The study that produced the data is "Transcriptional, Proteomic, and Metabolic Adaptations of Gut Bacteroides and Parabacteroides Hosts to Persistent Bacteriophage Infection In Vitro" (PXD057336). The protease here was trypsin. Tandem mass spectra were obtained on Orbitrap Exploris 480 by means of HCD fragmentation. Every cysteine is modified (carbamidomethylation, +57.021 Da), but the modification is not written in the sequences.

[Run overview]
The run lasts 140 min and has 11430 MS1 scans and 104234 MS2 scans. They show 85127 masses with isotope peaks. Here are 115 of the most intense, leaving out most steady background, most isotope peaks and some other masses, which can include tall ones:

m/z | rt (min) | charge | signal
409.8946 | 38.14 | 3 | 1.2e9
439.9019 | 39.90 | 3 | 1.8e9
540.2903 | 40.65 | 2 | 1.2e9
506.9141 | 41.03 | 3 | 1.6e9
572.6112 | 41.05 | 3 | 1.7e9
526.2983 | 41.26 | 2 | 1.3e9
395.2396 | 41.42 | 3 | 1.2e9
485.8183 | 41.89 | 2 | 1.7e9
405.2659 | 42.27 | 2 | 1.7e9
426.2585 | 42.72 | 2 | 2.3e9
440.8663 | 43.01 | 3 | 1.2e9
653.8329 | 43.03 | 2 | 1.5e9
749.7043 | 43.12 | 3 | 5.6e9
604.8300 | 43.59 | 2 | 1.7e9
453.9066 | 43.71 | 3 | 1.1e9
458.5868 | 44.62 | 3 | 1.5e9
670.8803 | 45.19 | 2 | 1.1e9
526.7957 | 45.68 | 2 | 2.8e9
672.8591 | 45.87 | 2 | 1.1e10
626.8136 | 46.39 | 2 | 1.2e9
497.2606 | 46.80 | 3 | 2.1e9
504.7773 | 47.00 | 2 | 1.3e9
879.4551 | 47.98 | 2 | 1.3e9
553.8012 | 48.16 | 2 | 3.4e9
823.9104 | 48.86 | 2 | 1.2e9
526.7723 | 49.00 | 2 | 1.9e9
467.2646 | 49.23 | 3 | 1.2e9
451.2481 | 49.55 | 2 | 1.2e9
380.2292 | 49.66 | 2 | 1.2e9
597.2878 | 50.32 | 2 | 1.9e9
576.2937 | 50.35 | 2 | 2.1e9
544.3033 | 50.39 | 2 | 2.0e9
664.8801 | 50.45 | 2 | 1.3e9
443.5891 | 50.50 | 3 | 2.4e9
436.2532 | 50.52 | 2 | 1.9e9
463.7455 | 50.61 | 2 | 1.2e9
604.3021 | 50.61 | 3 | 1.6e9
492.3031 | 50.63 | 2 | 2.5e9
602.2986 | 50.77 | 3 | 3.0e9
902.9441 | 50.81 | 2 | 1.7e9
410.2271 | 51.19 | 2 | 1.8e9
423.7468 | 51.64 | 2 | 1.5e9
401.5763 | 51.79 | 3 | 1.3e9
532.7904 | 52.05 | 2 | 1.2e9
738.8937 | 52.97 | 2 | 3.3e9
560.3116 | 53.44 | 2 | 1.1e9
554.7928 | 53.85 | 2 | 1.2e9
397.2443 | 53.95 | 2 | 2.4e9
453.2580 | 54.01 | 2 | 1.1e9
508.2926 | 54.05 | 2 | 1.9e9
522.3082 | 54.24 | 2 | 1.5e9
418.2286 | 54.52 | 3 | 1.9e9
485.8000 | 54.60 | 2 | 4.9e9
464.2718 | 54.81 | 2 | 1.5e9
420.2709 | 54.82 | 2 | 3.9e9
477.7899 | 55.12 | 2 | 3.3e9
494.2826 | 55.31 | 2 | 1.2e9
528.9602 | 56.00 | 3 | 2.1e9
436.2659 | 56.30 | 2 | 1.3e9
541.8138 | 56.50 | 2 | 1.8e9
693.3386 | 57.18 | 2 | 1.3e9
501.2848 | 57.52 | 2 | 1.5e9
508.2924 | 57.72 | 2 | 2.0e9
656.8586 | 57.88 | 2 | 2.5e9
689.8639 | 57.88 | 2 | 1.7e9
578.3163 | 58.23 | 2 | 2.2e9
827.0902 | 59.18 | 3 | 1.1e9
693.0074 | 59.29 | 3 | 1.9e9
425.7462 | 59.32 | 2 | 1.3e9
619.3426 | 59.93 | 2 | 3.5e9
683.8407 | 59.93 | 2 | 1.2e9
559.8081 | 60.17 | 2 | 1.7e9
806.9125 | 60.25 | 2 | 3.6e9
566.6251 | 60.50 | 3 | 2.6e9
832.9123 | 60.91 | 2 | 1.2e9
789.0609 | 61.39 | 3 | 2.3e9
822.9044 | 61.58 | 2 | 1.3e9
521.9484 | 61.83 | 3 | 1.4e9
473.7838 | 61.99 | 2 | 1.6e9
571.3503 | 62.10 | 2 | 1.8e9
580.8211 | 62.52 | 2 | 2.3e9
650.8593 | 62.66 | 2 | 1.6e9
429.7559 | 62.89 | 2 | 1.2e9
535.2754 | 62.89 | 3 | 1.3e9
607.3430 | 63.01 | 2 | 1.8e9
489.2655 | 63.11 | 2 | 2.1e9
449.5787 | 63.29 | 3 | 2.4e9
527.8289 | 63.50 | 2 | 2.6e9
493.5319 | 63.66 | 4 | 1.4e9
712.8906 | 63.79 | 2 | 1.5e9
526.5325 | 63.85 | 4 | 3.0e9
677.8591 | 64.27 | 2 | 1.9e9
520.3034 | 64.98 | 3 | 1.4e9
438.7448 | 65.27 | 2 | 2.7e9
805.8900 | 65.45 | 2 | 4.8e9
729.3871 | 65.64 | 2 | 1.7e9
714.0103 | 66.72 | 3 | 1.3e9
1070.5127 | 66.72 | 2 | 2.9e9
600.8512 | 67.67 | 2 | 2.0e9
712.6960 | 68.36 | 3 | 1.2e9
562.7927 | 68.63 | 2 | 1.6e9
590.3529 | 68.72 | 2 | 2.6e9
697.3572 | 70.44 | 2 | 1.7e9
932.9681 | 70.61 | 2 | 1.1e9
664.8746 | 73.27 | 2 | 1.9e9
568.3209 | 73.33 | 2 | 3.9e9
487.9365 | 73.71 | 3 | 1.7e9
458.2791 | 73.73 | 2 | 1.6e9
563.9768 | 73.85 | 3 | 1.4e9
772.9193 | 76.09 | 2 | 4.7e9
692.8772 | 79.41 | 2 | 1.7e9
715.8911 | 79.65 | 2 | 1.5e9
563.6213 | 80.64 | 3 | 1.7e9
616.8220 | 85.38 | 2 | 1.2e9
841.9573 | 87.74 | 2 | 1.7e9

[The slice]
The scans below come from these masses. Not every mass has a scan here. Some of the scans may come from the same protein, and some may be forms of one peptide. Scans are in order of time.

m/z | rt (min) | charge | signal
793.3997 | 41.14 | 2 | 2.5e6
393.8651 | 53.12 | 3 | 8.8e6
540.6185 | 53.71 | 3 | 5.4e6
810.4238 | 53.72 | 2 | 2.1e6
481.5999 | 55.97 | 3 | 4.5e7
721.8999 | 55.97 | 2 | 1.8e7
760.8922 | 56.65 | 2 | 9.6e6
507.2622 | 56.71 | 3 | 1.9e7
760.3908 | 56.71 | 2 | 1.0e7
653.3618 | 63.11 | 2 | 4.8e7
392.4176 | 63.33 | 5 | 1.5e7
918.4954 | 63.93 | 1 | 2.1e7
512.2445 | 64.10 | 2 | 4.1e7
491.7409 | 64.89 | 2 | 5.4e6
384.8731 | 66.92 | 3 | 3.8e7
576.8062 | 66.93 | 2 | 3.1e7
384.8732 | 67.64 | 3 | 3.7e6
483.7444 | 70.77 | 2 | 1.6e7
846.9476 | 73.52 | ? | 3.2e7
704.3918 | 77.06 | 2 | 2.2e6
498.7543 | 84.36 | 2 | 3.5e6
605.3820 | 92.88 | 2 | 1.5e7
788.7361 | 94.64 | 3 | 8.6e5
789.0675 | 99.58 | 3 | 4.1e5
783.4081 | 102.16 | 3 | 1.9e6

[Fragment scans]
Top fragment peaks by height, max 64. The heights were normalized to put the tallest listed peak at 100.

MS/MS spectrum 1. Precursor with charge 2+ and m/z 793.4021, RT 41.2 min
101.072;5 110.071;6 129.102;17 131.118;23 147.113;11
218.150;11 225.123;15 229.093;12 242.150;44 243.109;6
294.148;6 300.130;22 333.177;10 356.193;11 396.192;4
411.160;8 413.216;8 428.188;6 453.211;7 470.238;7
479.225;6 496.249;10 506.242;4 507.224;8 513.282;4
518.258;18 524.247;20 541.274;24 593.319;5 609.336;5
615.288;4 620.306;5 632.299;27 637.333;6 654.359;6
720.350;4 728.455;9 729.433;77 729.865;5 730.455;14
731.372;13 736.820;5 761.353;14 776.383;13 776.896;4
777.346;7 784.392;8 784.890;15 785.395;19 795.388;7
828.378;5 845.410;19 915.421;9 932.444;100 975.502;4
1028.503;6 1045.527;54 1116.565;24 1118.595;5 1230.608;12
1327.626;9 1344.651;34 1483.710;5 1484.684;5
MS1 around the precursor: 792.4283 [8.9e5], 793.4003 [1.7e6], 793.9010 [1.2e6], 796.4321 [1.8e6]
First choice: LQNNAISNVNGQDAK (prob. 0.99)
Labelled peaks: 101.072: imm Q; 129.102: y(1)-18; 147.113: y(1); 218.150: y(2); 225.123: b(2)-17; 229.093: internal NN; 242.150: b(2); 243.109: internal QN; 300.130: internal NNA; 333.177: y(3); 356.193: b(3); 413.216: internal NNAI; 428.188: internal QNNA; 453.211: b(4)-17; 470.238: b(4); 518.258: y(5); 524.247: b(5)-17; 541.274: b(5); 632.299: y(6); 637.333: b(6)-17; 654.359: b(6); 731.372: y(7); 784.392: precursor-18(2+); 784.890: precursor-17(2+); 785.395: precursor-17(2+)+i; 828.378: y(8)-17; 845.410: y(8); 915.421: y(9)-17; 932.444: y(9); 1028.503: y(10)-17; 1045.527: y(10); 1116.565: y(11); 1230.608: y(12); 1327.626: y(13)-17; 1344.651: y(13)

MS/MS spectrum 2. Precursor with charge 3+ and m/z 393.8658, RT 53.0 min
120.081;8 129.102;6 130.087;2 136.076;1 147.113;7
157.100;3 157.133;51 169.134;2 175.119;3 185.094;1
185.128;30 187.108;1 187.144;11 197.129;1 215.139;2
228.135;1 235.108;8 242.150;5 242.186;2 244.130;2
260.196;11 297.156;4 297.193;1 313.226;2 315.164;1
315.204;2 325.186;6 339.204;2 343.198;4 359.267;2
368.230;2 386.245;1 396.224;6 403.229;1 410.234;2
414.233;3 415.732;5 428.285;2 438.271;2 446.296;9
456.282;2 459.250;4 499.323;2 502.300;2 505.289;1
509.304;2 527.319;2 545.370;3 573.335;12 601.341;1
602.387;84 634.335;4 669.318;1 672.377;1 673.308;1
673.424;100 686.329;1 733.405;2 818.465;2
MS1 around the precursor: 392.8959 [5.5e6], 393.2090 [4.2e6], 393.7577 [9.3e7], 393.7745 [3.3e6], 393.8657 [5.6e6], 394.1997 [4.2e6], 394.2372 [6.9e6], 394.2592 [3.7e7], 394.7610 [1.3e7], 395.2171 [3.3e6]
First choice: DFSPVEMAKR (prob. 0.90)
Labelled peaks: 120.081: imm F; 175.119: y(1); 235.108: a(2); 415.732: y(7)(2+); 459.250: y(8)(2+); 505.289: y(4); 634.335: y(5); 733.405: y(6)
Likely also present: IAGVSVLK/2 at m/z 393.76, with 147.113: y(1); 185.128: b(2); 242.150: b(3); 260.196: y(2); 359.267: y(3); 446.296: y(4); 527.319: b(6); 545.370: y(5); 602.387: y(6); 673.424: y(7)

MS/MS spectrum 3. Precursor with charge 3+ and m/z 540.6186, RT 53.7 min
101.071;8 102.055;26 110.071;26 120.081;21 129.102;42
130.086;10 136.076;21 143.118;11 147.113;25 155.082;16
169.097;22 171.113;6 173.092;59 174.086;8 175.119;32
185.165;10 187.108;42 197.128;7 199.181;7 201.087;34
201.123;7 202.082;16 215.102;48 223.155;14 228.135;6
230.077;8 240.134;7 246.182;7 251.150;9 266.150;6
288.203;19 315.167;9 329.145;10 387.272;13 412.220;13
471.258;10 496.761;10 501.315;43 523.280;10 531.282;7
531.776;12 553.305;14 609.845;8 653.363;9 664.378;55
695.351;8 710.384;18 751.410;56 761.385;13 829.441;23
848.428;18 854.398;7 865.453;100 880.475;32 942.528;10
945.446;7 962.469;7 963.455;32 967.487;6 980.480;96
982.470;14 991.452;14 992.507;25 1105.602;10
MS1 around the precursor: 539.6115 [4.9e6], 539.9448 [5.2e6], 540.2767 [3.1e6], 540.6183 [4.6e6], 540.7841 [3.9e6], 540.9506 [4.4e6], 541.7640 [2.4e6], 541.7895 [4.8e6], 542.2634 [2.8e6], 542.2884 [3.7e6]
First choice: AENSLLGGFNKNEVK (prob. 0.99)
Labelled peaks: 102.055: imm E; 120.081: imm F; 129.102: y(1)-18; 130.086: y(1)-17; 147.113: y(1); 173.092: a(2); 201.087: b(2); 228.135: internal LGG; 246.182: y(2); 315.167: internal NSL; 471.258: y(4)-18; 496.761: y(9)(2+); 553.305: y(10)(2+); 609.845: y(11)(2+); 653.363: y(12)(2+); 710.384: y(13)(2+); 992.507: y(9); 1105.602: y(10)

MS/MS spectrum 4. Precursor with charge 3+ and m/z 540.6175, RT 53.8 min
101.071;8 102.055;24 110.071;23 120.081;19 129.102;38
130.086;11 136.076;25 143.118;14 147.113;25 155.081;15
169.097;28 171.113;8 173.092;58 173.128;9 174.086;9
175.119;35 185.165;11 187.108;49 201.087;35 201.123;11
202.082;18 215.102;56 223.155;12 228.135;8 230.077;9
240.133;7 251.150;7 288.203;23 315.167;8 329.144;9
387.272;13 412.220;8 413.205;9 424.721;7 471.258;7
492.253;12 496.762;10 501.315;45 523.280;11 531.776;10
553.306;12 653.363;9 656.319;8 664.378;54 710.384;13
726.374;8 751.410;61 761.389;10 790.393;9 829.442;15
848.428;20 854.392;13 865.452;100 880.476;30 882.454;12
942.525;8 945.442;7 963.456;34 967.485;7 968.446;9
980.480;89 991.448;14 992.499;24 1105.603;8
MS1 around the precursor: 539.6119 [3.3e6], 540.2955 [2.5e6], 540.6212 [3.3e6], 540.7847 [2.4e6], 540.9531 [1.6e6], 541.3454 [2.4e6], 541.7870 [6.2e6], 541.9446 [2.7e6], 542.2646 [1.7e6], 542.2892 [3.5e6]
The same precursor as scan 3 and at about the same time. Shared peaks include scan 3's b(2), y(1), y(9)(2+), y(10), y(10)(2+), y(12)(2+) and y(13)(2+).
First choice: AENSLLGGFNKNEVK (prob. 0.90)
Labelled peaks: 102.055: imm E; 120.081: imm F; 129.102: y(1)-18; 130.086: y(1)-17; 147.113: y(1); 173.092: a(2); 201.087: b(2); 471.258: y(4)-18; 496.762: y(9)(2+); 553.306: y(10)(2+); 653.363: y(12)(2+); 710.384: y(13)(2+); 1105.603: y(10)

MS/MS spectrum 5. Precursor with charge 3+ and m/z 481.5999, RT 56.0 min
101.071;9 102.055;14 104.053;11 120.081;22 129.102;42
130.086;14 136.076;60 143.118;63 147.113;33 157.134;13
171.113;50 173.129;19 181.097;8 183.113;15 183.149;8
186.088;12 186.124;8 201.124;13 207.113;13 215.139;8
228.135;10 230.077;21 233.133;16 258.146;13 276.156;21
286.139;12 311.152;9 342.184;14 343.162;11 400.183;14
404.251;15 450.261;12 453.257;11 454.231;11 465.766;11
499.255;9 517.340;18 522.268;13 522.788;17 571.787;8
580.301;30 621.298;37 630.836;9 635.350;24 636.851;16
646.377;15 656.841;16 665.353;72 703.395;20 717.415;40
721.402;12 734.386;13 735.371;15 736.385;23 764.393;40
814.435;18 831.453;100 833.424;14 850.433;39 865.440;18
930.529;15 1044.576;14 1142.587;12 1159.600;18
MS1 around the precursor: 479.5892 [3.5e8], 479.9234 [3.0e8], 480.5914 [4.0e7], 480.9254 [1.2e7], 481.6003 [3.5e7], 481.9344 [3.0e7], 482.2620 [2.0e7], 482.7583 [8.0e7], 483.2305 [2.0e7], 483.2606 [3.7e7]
First choice: IGLDNVNAELKEK (prob. 0.99)
Labelled peaks: 102.055: imm E; 129.102: y(1)-18; 130.086: y(1)-17; 143.118: a(2); 147.113: y(1); 171.113: b(2); 186.088: internal NA; 230.077: internal DN; 258.146: y(2)-18; 276.156: y(2); 286.139: internal GLD; 343.162: internal LDN; 400.183: internal GLDN; 404.251: y(3); 465.766: y(8)(2+); 517.340: y(4); 522.788: y(9)(2+); 571.787: y(10)-17(2+); 580.301: y(10)(2+); 636.851: y(11)(2+); 646.377: y(5); 656.841: y(12)-17(2+); 665.353: y(12)(2+); 717.415: y(6); 814.435: y(7)-17; 831.453: y(7); 930.529: y(8); 1044.576: y(9); 1159.600: y(10)

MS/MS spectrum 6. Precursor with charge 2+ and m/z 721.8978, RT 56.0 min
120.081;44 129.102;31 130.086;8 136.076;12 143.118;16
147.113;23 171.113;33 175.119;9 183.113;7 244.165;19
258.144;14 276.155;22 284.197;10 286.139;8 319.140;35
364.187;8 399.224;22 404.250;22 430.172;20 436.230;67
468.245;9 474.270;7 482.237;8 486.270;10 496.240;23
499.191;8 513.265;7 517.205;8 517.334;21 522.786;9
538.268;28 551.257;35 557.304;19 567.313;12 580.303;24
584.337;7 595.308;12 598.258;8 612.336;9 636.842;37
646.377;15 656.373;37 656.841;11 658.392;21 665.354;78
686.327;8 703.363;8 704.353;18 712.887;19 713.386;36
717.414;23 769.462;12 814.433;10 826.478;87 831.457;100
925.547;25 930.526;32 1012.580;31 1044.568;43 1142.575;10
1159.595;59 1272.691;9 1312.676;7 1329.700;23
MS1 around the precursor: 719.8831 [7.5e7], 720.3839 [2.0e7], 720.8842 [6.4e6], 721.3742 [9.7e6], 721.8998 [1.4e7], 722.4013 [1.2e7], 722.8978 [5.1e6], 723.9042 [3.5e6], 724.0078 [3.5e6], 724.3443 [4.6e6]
The same neutral mass as scan 5, in a different charge state and at about the same time. Recurring here: that scan's y(7), y(8), y(9), y(9)(2+), y(10), y(10)(2+), y(11)(2+) and y(12)(2+).
First choice: IGLDNVNAELKEK (prob. 0.99)
Labelled peaks: 129.102: y(1)-18; 130.086: y(1)-17; 143.118: a(2); 147.113: y(1); 171.113: b(2); 258.144: y(2)-18; 276.155: y(2); 284.197: b(3); 286.139: internal GLD; 399.224: b(4); 404.250: y(3); 496.240: b(5)-17; 513.265: b(5); 517.334: y(4); 522.786: y(9)(2+); 580.303: y(10)(2+); 584.337: a(6); 595.308: b(6)-17; 612.336: b(6); 636.842: y(11)(2+); 646.377: y(5); 656.841: y(12)-17(2+); 665.354: y(12)(2+); 712.887: precursor-18(2+); 713.386: precursor-17(2+); 717.414: y(6); 814.433: y(7)-17; 831.457: y(7); 930.526: y(8); 1044.568: y(9); 1142.575: y(10)-17; 1159.595: y(10); 1312.676: y(12)-17; 1329.700: y(12)

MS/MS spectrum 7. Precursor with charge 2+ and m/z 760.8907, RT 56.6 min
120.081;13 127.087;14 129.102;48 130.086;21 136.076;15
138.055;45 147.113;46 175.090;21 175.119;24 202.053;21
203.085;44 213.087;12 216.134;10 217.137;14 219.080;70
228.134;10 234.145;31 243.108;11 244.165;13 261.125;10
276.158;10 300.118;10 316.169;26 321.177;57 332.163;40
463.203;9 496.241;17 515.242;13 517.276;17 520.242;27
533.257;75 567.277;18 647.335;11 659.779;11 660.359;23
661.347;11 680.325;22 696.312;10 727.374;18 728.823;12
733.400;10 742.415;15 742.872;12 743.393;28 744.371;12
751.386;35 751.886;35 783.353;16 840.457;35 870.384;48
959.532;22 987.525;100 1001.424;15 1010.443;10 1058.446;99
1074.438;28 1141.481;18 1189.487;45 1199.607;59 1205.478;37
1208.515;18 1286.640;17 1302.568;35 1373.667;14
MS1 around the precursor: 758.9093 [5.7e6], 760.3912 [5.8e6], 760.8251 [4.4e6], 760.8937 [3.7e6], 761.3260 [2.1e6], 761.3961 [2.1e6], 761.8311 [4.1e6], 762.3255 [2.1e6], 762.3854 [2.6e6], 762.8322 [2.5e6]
First choice: AEGIRAEIFPDSSK with an M+1 precursor (prob. 0.99)
Labelled peaks: 120.081: imm F; 129.102: y(1)-18; 130.086: y(1)-17; 147.113: y(1); 216.134: y(2)-18; 234.145: y(2); 300.118: internal PDS; 321.177: y(3); 515.242: y(5)-18; 533.257: y(5); 680.325: y(6); 727.374: b(7); 751.386: precursor-18(2+); 751.886: precursor-18(2+)+i; 840.457: b(8); 959.532: a(9); 987.525: b(9); 1199.607: b(11); 1286.640: b(12); 1373.667: b(13)

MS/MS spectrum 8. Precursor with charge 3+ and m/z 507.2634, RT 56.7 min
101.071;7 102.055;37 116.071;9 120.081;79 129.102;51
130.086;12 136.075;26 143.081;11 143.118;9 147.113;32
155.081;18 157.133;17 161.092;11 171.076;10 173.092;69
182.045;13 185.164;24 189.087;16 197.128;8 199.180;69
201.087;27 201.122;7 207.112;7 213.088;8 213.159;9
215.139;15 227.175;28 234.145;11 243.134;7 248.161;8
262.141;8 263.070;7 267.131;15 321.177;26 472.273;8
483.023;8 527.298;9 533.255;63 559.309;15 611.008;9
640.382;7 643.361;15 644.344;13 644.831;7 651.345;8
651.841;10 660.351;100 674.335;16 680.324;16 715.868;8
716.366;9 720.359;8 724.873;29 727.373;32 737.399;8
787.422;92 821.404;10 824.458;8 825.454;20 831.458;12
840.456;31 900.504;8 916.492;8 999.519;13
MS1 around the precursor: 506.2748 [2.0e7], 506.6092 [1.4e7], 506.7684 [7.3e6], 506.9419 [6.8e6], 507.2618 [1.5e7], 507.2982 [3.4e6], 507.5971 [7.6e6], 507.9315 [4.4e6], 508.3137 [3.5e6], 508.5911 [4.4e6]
First choice: AEGIRAEIFPDSSK (prob. 0.99)
Labelled peaks: 102.055: imm E; 120.081: imm F; 129.102: y(1)-18; 130.086: y(1)-17; 147.113: y(1); 161.092: y(3)(2+); 173.092: a(2); 201.087: b(2); 213.088: internal PD; 215.139: internal EI-28; 234.145: y(2); 243.134: internal EI; 267.131: y(5)(2+); 321.177: y(3); 527.298: b(5); 533.255: y(5); 651.345: y(12)-18(2+); 651.841: y(12)-17(2+); 660.351: y(12)(2+); 680.324: y(6); 715.868: y(13)-18(2+); 716.366: y(13)-17(2+); 724.873: y(13)(2+); 727.373: b(7); 840.456: b(8)

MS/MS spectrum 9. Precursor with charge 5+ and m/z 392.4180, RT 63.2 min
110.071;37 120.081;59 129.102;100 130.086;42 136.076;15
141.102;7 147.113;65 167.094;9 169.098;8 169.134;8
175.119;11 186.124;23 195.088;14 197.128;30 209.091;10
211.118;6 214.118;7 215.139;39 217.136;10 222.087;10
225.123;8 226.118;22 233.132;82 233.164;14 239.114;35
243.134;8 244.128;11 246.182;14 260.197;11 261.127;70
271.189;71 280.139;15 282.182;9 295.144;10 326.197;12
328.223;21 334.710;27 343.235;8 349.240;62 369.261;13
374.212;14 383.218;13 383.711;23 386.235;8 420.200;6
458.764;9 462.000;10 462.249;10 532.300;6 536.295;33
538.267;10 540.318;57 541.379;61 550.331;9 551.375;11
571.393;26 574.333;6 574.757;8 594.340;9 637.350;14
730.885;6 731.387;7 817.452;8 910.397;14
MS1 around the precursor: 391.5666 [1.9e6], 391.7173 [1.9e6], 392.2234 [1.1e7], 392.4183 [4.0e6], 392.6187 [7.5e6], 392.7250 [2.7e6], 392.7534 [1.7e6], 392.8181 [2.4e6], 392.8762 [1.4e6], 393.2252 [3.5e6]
First choice: ITHPNAHFIDDIRPLAK (prob. 0.90)
Labelled peaks: 110.071: imm H; 120.081: imm F; 129.102: y(1)-18; 130.086: y(1)-17; 147.113: y(1); 197.128: b(2)-18; 215.139: b(2); 233.164: y(6)(3+); 282.182: internal PLA; 349.240: y(6)(2+); 420.200: internal HPNA; 536.295: y(14)(3+); 594.340: y(10)(2+)

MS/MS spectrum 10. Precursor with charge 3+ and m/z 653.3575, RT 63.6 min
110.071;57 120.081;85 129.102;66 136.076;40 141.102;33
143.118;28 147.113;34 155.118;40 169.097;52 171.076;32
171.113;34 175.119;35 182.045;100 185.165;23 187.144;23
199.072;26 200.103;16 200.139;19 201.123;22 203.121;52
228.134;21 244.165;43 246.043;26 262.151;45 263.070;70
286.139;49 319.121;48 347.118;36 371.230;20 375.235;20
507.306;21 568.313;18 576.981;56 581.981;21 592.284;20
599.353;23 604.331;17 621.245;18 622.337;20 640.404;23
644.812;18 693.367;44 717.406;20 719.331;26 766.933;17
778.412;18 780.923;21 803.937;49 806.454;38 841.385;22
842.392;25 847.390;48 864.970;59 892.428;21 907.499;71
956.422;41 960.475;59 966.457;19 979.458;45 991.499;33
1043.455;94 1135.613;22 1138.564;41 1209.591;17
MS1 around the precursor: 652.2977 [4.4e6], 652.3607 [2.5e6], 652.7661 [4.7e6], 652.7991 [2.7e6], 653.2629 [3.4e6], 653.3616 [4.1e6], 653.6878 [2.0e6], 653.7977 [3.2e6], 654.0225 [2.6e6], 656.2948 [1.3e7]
First choice: ITHPNAHFIDDIRPLAK (prob. 0.60); or another sequence or form (prob. 0.40)
Labelled peaks: 110.071: imm H; 120.081: imm F; 129.102: y(1)-18; 147.113: y(1); 187.144: a(2); 200.139: y(2)-18; 201.123: y(2)-17; 581.981: y(15)(3+); 803.937: y(14)(2+)
Likely also present: VADITLADFGRK/2 at m/z 653.36, with 171.113: b(2); 286.139: b(3); 507.306: y(4); 693.367: y(6); 806.454: y(7); 907.499: y(8); 1135.613: y(10)

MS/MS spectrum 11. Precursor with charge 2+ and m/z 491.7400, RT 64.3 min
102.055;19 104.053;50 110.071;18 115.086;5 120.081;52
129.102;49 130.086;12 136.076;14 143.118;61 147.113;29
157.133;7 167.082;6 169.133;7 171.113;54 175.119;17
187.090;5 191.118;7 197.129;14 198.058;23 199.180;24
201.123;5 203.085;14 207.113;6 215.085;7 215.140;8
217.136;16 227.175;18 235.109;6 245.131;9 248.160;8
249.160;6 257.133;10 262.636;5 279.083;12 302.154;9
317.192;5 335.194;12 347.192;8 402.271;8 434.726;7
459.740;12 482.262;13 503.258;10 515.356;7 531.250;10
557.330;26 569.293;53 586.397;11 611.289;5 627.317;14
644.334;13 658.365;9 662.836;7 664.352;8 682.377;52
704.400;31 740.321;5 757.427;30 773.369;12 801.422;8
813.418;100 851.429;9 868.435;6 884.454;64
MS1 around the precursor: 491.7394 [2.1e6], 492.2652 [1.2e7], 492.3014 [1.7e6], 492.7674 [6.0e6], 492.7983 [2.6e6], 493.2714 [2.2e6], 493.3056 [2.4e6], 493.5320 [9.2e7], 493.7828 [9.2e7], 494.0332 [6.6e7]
First choice: MM[+15.9949]FPLAEK (prob. 0.85); or M[+15.9949]MFPLAEK (prob. 0.15)
Labelled peaks for the first candidate: 102.055: imm E; 104.053: imm M; 120.081: imm F; 129.102: y(1)-18; 130.086: y(1)-17; 147.113: y(1); 215.085: b(2)-64; 279.083: b(2); 347.192: y(3); 459.740: precursor-64(2+); 557.330: y(5); 704.400: y(6); 851.429: y(7)
Likely also present: VAMLSFSTK/2 at m/z 492.26, with 171.113: b(2); 248.160: y(2); 302.154: b(3); 335.194: y(3); 482.262: y(4); 569.293: y(5); 682.377: y(6); 813.418: y(7); 884.454: y(8)

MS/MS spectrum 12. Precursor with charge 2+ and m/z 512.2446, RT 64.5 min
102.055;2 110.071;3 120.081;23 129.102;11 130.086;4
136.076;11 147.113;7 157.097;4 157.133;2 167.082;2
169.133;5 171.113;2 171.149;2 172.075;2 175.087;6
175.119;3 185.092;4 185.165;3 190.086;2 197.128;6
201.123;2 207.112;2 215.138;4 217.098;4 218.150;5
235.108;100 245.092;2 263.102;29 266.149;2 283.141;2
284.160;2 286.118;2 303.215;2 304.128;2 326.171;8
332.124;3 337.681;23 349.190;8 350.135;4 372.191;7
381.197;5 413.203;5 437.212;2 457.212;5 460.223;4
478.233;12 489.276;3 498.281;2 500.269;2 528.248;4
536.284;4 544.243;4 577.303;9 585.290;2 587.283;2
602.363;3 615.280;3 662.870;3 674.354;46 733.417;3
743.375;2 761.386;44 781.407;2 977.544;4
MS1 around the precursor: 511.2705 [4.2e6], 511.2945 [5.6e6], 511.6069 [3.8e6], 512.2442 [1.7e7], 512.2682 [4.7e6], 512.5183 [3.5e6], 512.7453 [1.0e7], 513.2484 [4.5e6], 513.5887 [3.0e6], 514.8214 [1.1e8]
Against scan 2, the neutral mass is about 156.10 Da lighter. Moved by the same mass, divided by the ion's charge: scan 2's y(4) to 349.190 (y(3) here), y(5) to 478.233 (y(4) here), y(6) to 577.303 (y(5) here), y(7)(2+) to 337.681 (y(6)(2+) here), y(8)(2+) to 381.197 (y(7)(2+) here).
First choice: DFSPVEMAK (prob. 0.99)
Labelled peaks: 102.055: imm E; 120.081: imm F; 129.102: y(1)-18; 130.086: y(1)-17; 147.113: y(1); 157.097: internal SP-28; 167.082: internal SP-18; 169.133: internal PV-28; 185.092: internal SP; 197.128: internal PV; 201.123: y(2)-17; 218.150: y(2); 235.108: a(2); 245.092: b(2)-18; 263.102: b(2); 266.149: internal SPV-18; 284.160: internal SPV; 326.171: internal PVE; 332.124: b(3)-18; 337.681: y(6)(2+); 349.190: y(3); 350.135: b(3); 372.191: y(7)-18(2+); 381.197: y(7)(2+); 413.203: internal SPVE; 457.212: internal PVEM; 460.223: y(4)-18; 478.233: y(4); 528.248: b(5)-18; 577.303: y(5); 674.354: y(6); 743.375: y(7)-18; 761.386: y(7)

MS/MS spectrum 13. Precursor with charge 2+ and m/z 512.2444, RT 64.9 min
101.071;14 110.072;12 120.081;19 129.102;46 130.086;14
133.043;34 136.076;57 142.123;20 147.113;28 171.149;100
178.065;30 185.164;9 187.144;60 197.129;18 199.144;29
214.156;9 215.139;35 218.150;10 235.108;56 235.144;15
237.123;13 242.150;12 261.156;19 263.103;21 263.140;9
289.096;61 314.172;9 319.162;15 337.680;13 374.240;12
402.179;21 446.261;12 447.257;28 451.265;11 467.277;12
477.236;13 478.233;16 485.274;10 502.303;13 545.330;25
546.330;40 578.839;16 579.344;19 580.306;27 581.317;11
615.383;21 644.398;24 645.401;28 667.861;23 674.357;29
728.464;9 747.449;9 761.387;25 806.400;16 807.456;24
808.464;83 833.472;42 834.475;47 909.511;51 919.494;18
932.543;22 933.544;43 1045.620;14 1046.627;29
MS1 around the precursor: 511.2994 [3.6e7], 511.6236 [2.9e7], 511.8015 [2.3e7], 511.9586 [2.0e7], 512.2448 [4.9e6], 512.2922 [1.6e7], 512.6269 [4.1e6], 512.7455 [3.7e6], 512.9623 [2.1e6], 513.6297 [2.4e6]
Same precursor as scan 12 and at about the same time. Shared peaks include that scan's b(2), y(1), y(2), y(4), y(6), y(6)(2+) and y(7).
First choice: DFSPVEMAK (prob. 0.90)
Labelled peaks: 120.081: imm F; 129.102: y(1)-18; 130.086: y(1)-17; 147.113: y(1); 218.150: y(2); 235.108: a(2); 263.103: b(2); 337.680: y(6)(2+); 478.233: y(4); 674.357: y(6); 761.387: y(7)
Likely also present: VVCQIVSSLVKGDK/3 at m/z 511.29, with 199.144: b(2); 319.162: y(3); 447.257: y(4); 833.472: y(8); 932.543: y(9); 1045.620: y(10)

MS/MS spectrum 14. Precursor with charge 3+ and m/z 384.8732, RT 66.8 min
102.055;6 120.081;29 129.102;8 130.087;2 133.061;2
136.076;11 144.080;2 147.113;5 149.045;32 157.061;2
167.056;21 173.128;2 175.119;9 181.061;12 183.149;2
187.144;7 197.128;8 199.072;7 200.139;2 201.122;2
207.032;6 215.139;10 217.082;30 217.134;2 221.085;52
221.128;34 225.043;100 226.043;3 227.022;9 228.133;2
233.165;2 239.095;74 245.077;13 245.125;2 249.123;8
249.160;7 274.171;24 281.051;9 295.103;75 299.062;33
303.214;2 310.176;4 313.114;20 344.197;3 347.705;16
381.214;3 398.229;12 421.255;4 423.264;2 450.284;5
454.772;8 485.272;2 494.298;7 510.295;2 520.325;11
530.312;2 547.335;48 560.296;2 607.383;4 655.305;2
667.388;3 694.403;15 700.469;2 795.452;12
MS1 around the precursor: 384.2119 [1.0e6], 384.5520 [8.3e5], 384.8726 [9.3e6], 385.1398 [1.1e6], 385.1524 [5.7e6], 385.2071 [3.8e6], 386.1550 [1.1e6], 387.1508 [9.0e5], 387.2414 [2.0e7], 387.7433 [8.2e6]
First choice: DEITFPFKR (prob. 0.99)
Labelled peaks: 102.055: imm E; 120.081: imm F; 175.119: y(1); 217.082: a(2); 217.134: y(3)-17(2+); 245.077: b(2); 274.171: y(4)(2+); 303.214: y(2); 347.705: y(5)(2+); 398.229: y(6)(2+); 450.284: y(3); 454.772: y(7)(2+); 530.312: y(4)-17; 547.335: y(4); 694.403: y(5); 795.452: y(6)

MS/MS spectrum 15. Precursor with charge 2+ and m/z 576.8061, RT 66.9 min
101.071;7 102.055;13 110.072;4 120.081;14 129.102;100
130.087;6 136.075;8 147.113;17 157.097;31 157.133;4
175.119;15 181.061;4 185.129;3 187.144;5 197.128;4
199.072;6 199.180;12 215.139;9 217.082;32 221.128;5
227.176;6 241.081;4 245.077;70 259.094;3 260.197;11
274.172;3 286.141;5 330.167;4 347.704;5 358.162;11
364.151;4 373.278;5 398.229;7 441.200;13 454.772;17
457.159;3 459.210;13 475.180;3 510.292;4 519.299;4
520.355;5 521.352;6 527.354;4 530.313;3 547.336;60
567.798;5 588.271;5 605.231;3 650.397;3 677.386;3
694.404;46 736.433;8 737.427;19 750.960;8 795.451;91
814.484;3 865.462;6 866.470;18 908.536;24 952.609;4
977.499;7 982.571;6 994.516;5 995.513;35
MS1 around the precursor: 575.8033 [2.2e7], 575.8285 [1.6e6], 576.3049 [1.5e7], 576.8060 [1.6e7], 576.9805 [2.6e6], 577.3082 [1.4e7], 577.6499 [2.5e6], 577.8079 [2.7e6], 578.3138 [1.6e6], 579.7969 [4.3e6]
Same neutral mass as scan 14, in a different charge state and at about the same time. Recurring here: scan 14's y(1), y(4), y(4)(2+), y(5), y(5)(2+), y(6), y(6)(2+) and y(7)(2+).
First choice: DEITFPFKR (prob. 0.99)
Labelled peaks: 102.055: imm E; 120.081: imm F; 175.119: y(1); 187.144: internal IT-28; 197.128: internal IT-18; 215.139: internal IT; 217.082: a(2); 245.077: b(2); 274.172: y(4)(2+); 330.167: a(3); 347.704: y(5)(2+); 358.162: b(3); 398.229: y(6)(2+); 441.200: b(4)-18; 454.772: y(7)(2+); 459.210: b(4); 510.292: y(8)-18(2+); 519.299: y(8)(2+); 530.313: y(4)-17; 547.336: y(4); 567.798: precursor-18(2+); 588.271: b(5)-18; 694.404: y(5); 795.451: y(6); 908.536: y(7)

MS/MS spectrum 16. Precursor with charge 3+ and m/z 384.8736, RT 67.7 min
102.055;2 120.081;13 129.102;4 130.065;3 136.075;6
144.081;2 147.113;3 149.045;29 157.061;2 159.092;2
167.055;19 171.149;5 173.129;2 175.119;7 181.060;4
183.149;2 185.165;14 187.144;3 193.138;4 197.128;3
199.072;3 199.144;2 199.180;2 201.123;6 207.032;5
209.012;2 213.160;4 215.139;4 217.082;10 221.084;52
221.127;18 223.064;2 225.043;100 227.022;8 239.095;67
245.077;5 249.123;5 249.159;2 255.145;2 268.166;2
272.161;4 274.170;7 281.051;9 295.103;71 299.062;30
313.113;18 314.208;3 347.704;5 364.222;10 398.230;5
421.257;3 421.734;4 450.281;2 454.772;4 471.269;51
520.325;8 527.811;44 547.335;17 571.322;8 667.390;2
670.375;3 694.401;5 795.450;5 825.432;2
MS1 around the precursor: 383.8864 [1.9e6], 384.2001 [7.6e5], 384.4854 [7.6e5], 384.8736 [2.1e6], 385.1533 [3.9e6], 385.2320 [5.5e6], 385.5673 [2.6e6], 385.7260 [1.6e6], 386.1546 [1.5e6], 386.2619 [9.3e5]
The same precursor as scan 14. Shared peaks include scan 14's y(3), y(4), y(4)(2+), y(5), y(5)(2+), y(6), y(6)(2+) and y(7)(2+).
First choice: DEITFPFKR (prob. 0.90)
Labelled peaks: 102.055: imm E; 120.081: imm F; 175.119: y(1); 217.082: a(2); 245.077: b(2); 274.170: y(4)(2+); 347.704: y(5)(2+); 398.230: y(6)(2+); 450.281: y(3); 454.772: y(7)(2+); 547.335: y(4); 694.401: y(5); 795.450: y(6)

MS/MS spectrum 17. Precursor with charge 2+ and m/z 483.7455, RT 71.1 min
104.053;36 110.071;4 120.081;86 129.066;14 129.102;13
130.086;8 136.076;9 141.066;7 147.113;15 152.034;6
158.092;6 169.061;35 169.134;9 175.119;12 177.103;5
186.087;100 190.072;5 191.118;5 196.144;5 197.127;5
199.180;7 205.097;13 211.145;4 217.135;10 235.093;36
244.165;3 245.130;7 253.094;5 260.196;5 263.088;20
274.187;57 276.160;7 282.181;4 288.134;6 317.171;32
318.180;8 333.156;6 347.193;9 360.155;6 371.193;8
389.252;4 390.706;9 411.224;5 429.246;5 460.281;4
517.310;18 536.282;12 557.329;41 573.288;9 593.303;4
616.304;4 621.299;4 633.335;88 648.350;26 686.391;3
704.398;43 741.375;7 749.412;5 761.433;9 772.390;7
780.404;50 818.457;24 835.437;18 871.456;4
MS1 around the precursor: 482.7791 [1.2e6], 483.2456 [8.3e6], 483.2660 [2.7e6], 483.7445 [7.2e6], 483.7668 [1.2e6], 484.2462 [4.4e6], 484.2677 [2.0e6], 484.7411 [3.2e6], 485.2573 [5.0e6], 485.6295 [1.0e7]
Relative to scan 11, this peptide measures about 15.99 Da lighter. Recurring here: that scan's y(1), y(3), y(5) and y(6). Shifted by that mass: that scan's b(2) to 263.088, y(7) to 835.437.
First choice: MMFPLAEK (prob. 0.99)
Labelled peaks: 104.053: imm M; 120.081: imm F; 129.102: y(1)-18; 130.086: y(1)-17; 147.113: y(1); 235.093: a(2); 263.088: b(2); 282.181: internal PLA; 347.193: y(3); 411.224: internal PLAE; 429.246: internal FPLA; 460.281: y(4); 557.329: y(5); 686.391: y(6)-18; 704.398: y(6); 835.437: y(7)
Likely also present: FGLMQITR/2 at m/z 483.26, with 175.119: y(1); 205.097: b(2); 318.180: b(3); 389.252: y(3); 517.310: y(4); 648.350: y(5); 761.433: y(6); 818.457: y(7)

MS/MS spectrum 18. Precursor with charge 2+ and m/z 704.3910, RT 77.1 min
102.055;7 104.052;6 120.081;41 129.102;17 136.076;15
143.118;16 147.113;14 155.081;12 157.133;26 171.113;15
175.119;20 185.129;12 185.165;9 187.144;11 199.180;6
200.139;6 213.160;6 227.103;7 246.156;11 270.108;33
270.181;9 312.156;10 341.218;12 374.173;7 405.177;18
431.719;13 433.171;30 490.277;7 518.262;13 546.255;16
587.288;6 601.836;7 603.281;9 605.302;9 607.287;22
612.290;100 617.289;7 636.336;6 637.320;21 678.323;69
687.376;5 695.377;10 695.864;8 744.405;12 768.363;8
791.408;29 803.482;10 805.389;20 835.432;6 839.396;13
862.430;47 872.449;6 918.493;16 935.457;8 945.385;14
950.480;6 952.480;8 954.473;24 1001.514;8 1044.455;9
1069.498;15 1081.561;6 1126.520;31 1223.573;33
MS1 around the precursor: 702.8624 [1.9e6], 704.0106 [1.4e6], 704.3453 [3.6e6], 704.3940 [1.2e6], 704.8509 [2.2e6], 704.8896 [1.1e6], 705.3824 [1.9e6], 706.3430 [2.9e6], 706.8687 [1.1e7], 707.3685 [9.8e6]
First choice: GLRYDLTVPFAR (prob. 0.99)
Labelled peaks: 120.081: imm F; 136.076: imm Y; 143.118: a(2); 171.113: b(2); 175.119: y(1); 246.156: y(2); 490.277: b(4); 587.288: b(5)-18; 605.302: b(5); 695.377: precursor-18(2+); 803.482: y(7); 918.493: b(8); 1081.561: y(9)
Likely also present: ALPGDYIATMEAR/2 at m/z 704.35, with 185.129: b(2); 607.287: y(5); 617.289: b(6); 678.323: y(6); 791.408: y(7); 954.473: y(8); 1069.498: y(9); 1126.520: y(10); 1223.573: y(11)

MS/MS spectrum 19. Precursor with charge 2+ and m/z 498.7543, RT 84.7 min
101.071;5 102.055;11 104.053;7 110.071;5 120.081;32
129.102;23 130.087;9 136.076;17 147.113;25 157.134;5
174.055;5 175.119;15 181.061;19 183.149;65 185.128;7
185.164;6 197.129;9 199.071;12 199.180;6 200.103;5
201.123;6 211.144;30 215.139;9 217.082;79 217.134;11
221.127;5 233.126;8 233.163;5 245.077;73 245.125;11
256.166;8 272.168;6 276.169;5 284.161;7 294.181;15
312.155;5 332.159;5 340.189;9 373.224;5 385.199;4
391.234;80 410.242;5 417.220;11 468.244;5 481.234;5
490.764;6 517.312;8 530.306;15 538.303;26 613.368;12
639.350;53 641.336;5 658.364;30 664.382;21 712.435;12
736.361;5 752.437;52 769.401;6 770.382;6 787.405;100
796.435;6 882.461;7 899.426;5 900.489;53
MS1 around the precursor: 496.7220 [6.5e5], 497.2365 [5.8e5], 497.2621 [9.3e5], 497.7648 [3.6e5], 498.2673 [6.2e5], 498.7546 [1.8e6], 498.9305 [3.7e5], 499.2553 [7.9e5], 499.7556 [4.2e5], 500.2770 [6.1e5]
Against scan 15, this peptide measures about 156.10 Da lighter. Recurring here: scan 15's b(2). Moved by the same mass: that scan's y(4) to 391.234 (y(3) here), y(5) to 538.303 (y(4) here), y(6) to 639.350 (y(5) here), y(7) to 752.437 (y(6) here).
First choice: DEITFPFK (prob. 0.99)
Labelled peaks: 102.055: imm E; 120.081: imm F; 129.102: y(1)-18; 130.087: y(1)-17; 147.113: y(1); 217.082: a(2); 245.077: b(2); 276.169: y(2)-18; 294.181: y(2); 373.224: y(3)-18; 391.234: y(3); 538.303: y(4); 639.350: y(5); 752.437: y(6)

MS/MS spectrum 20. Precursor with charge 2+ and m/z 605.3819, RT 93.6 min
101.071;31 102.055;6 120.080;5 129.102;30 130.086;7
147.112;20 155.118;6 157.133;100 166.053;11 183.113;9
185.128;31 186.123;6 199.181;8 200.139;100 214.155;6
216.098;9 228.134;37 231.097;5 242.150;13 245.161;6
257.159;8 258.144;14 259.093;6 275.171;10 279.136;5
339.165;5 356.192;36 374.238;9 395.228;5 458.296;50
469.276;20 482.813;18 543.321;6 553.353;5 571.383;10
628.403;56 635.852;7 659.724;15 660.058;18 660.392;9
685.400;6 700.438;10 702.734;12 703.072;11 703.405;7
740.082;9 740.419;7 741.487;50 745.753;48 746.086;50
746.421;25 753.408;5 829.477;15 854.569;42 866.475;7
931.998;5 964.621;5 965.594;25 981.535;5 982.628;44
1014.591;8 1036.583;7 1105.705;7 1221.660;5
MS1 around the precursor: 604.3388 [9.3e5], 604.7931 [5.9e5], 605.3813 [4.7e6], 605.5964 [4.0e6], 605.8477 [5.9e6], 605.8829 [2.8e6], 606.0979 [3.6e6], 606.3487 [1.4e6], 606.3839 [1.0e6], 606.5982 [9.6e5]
First choice: NIQLIGLPTLK (prob. 0.99)
Labelled peaks: 101.071: imm Q; 129.102: y(1)-18; 130.086: y(1)-17; 147.112: y(1); 200.139: a(2); 214.155: internal IQ-28; 228.134: b(2); 242.150: internal IQ; 339.165: b(3)-17; 356.192: b(3); 458.296: y(4); 469.276: b(4); 482.813: y(9)-18(2+); 571.383: y(5); 628.403: y(6); 741.487: y(7); 854.569: y(8); 964.621: y(9)-18; 965.594: y(9)-17; 982.628: y(9)
Likely also present: AIEEPLRQIVANAGKEGAVVVQK/4 at m/z 605.60, with 185.128: b(2); 275.171: y(2); 374.238: y(3); 700.438: y(7); 829.477: y(8); 1014.591: y(10)

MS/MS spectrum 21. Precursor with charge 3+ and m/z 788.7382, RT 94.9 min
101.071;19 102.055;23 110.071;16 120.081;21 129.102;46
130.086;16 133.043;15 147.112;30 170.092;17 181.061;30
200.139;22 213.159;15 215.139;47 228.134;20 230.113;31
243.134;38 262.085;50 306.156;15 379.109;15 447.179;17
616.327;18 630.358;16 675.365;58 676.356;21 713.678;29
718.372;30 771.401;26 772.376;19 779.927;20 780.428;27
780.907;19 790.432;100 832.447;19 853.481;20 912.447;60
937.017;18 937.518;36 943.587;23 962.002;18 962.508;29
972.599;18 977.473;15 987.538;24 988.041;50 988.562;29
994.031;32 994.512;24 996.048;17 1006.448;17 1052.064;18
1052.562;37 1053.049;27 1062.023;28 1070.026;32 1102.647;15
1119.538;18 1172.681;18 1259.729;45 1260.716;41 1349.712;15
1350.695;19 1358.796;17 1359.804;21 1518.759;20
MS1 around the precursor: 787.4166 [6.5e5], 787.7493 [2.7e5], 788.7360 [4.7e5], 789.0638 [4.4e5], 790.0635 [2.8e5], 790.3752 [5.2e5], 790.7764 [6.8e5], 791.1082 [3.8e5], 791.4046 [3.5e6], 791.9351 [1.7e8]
First choice: NM[+15.9949]ETGEQSLVSAEELIQTLKK (prob. 0.90)
Labelled peaks: 101.071: imm Q; 102.055: imm E; 129.102: y(1)-18; 130.086: y(1)-17; 147.112: y(1); 262.085: b(2); 630.358: y(11)(2+); 937.017: y(17)(2+); 937.518: y(17)(2+)+i; 972.599: y(8); 987.538: y(18)(2+); 988.041: y(18)(2+)+i; 1052.064: y(19)(2+); 1052.562: y(19)(2+)+i; 1172.681: y(10); 1259.729: y(11); 1358.796: y(12); 1359.804: y(12)+i

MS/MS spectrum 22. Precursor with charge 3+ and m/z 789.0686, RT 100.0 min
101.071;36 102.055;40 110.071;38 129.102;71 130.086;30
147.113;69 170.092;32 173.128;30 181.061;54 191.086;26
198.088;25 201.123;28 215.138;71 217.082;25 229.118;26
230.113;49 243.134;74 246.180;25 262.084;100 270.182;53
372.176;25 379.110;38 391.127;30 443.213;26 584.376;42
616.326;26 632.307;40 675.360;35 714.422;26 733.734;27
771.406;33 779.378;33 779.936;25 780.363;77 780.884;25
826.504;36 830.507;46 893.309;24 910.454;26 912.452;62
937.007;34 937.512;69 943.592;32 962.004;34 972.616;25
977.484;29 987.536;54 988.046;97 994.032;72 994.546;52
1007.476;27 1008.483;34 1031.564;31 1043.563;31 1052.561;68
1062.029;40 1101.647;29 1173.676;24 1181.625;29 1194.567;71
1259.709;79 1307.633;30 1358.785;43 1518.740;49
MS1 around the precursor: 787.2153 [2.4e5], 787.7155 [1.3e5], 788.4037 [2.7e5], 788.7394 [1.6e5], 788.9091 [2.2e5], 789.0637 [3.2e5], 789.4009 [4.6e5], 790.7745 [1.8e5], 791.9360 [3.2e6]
First choice: NM[+15.9949]ETGEQSLVSAEELIQTLKK with an M+1 precursor (prob. 0.45); or NM[+15.9949]ETGEQ[+0.9840]SLVSAEELIQTLKK (prob. 0.40); or another sequence or form (prob. 0.15)
Labelled peaks for the first candidate: 101.071: imm Q; 102.055: imm E; 129.102: y(1)-18; 130.086: y(1)-17; 147.113: y(1); 198.088: b(2)-64; 262.084: b(2); 391.127: b(3); 937.007: y(17)(2+); 937.512: y(17)(2+)+i; 987.536: y(18)(2+); 988.046: y(18)(2+)+i; 1101.647: y(9); 1259.709: y(11); 1358.785: y(12)

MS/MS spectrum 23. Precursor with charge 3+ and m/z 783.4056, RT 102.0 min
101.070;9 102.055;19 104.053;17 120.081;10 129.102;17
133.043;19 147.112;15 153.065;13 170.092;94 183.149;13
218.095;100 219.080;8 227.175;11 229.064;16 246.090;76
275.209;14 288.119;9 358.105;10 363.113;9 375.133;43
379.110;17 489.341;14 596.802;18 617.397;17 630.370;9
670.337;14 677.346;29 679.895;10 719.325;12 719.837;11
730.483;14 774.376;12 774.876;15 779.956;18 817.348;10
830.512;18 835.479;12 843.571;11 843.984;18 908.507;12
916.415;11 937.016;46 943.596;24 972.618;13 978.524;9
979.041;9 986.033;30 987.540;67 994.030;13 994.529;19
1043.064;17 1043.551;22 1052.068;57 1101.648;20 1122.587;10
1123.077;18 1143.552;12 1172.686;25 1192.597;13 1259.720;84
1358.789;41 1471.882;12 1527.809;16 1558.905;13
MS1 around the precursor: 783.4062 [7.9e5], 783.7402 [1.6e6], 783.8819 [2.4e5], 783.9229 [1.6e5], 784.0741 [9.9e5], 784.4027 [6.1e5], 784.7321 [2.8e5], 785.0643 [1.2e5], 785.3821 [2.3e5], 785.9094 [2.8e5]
Compared with scan 21, this peptide measures about 16.00 Da lighter. The peaks in common include that scan's y(8), y(10), y(11), y(11)(2+), y(12), y(17)(2+), y(18)(2+) and y(19)(2+). Shifted by that mass: that scan's b(2) to 246.090.
First choice: NMETGEQSLVSAEELIQTLKK (prob. 0.99)
Labelled peaks: 101.070: imm Q; 102.055: imm E; 104.053: imm M; 129.102: y(1)-18; 147.112: y(1); 218.095: a(2); 227.175: internal LI; 229.064: b(2)-17; 246.090: b(2); 275.209: y(2); 288.119: internal ETG; 358.105: b(3)-17; 375.133: b(3); 489.341: y(4); 617.397: y(5); 630.370: y(11)(2+); 679.895: y(12)(2+); 730.483: y(6); 779.956: y(14)(2+); 835.479: y(15)-17(2+); 843.571: y(7); 843.984: y(15)(2+); 908.507: y(16)(2+); 937.016: y(17)(2+); 972.618: y(8); 978.524: y(18)-18(2+); 987.540: y(18)(2+); 1043.064: y(19)-18(2+); 1043.551: y(19)-17(2+); 1052.068: y(19)(2+); 1101.648: y(9); 1172.686: y(10); 1259.720: y(11); 1358.789: y(12); 1471.882: y(13); 1558.905: y(14)

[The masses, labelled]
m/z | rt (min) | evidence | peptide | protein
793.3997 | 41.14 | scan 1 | LQNNAISNVNGQDAK | Uncharacterized protein (A0AB37M4B9)
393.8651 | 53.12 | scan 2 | DFSPVEMAKR | hisS
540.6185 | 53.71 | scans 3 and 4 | AENSLLGGFNKNEVK | Uncharacterized protein (A0AB37M4B9)
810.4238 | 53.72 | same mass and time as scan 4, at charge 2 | AENSLLGGFNKNEVK | Uncharacterized protein (A0AB37M4B9)
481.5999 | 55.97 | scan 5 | IGLDNVNAELKEK | hisS
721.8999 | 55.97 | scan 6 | IGLDNVNAELKEK | hisS
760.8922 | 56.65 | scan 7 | AEGIRAEIFPDSSK with an M+1 precursor | a variant or close relative of hisS
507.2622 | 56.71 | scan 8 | AEGIRAEIFPDSSK | a variant or close relative of hisS
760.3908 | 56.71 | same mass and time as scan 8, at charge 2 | AEGIRAEIFPDSSK | a variant or close relative of hisS
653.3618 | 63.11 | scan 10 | ITHPNAHFIDDIRPLAK (uncertain) | tsaB, if the peptide is right
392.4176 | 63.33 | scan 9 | ITHPNAHFIDDIRPLAK | tsaB
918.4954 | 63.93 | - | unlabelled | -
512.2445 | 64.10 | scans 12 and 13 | DFSPVEMAK | hisS
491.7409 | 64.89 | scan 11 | MM[+15.9949]FPLAEK (site uncertain) | tsaB
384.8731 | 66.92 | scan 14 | DEITFPFKR | hisS
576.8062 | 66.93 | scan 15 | DEITFPFKR | hisS
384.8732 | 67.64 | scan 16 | DEITFPFKR | hisS
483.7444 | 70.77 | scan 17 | MMFPLAEK | tsaB
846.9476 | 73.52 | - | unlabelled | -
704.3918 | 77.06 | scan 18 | GLRYDLTVPFAR | hisS
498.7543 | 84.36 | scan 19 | DEITFPFK | hisS
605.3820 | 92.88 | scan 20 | NIQLIGLPTLK | tsaB
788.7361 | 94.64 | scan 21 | NM[+15.9949]ETGEQSLVSAEELIQTLKK | a variant or close relative of hisS
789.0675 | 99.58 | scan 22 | NM[+15.9949]ETGEQSLVSAEELIQTLKK with an M+1 precursor (uncertain) | a variant or close relative of hisS
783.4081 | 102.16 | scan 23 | NMETGEQSLVSAEELIQTLKK | a variant or close relative of hisS

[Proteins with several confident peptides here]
- Scans 1, 3 and 4: 2 peptides of Uncharacterized protein (DWZ32_22620, A0AB37M4B9, Bacteroides intestinalis). These scans cover residues 357-371 and 974-988 of its 1205 residues.
- Scans 2, 5, 6, 7, 8, 12, 13, 14, 15, 16, 18, 19, 21, 22 and 23: 8 peptides of Histidine--tRNA ligase (hisS, A0A3E4KQ39, Bacteroides intestinalis) or of its close relatives.
- Scans 9, 11, 17 and 20: 3 peptides of tRNA (Adenosine(37)-N6)-threonylcarbamoyltransferase complex dimerization subunit type 1 TsaB (tsaB, A0AAQ0LL69, Bacteroides intestinalis). These scans cover residues 88-98 and 176-200 of its 230 residues. Scan 10 may belong here too.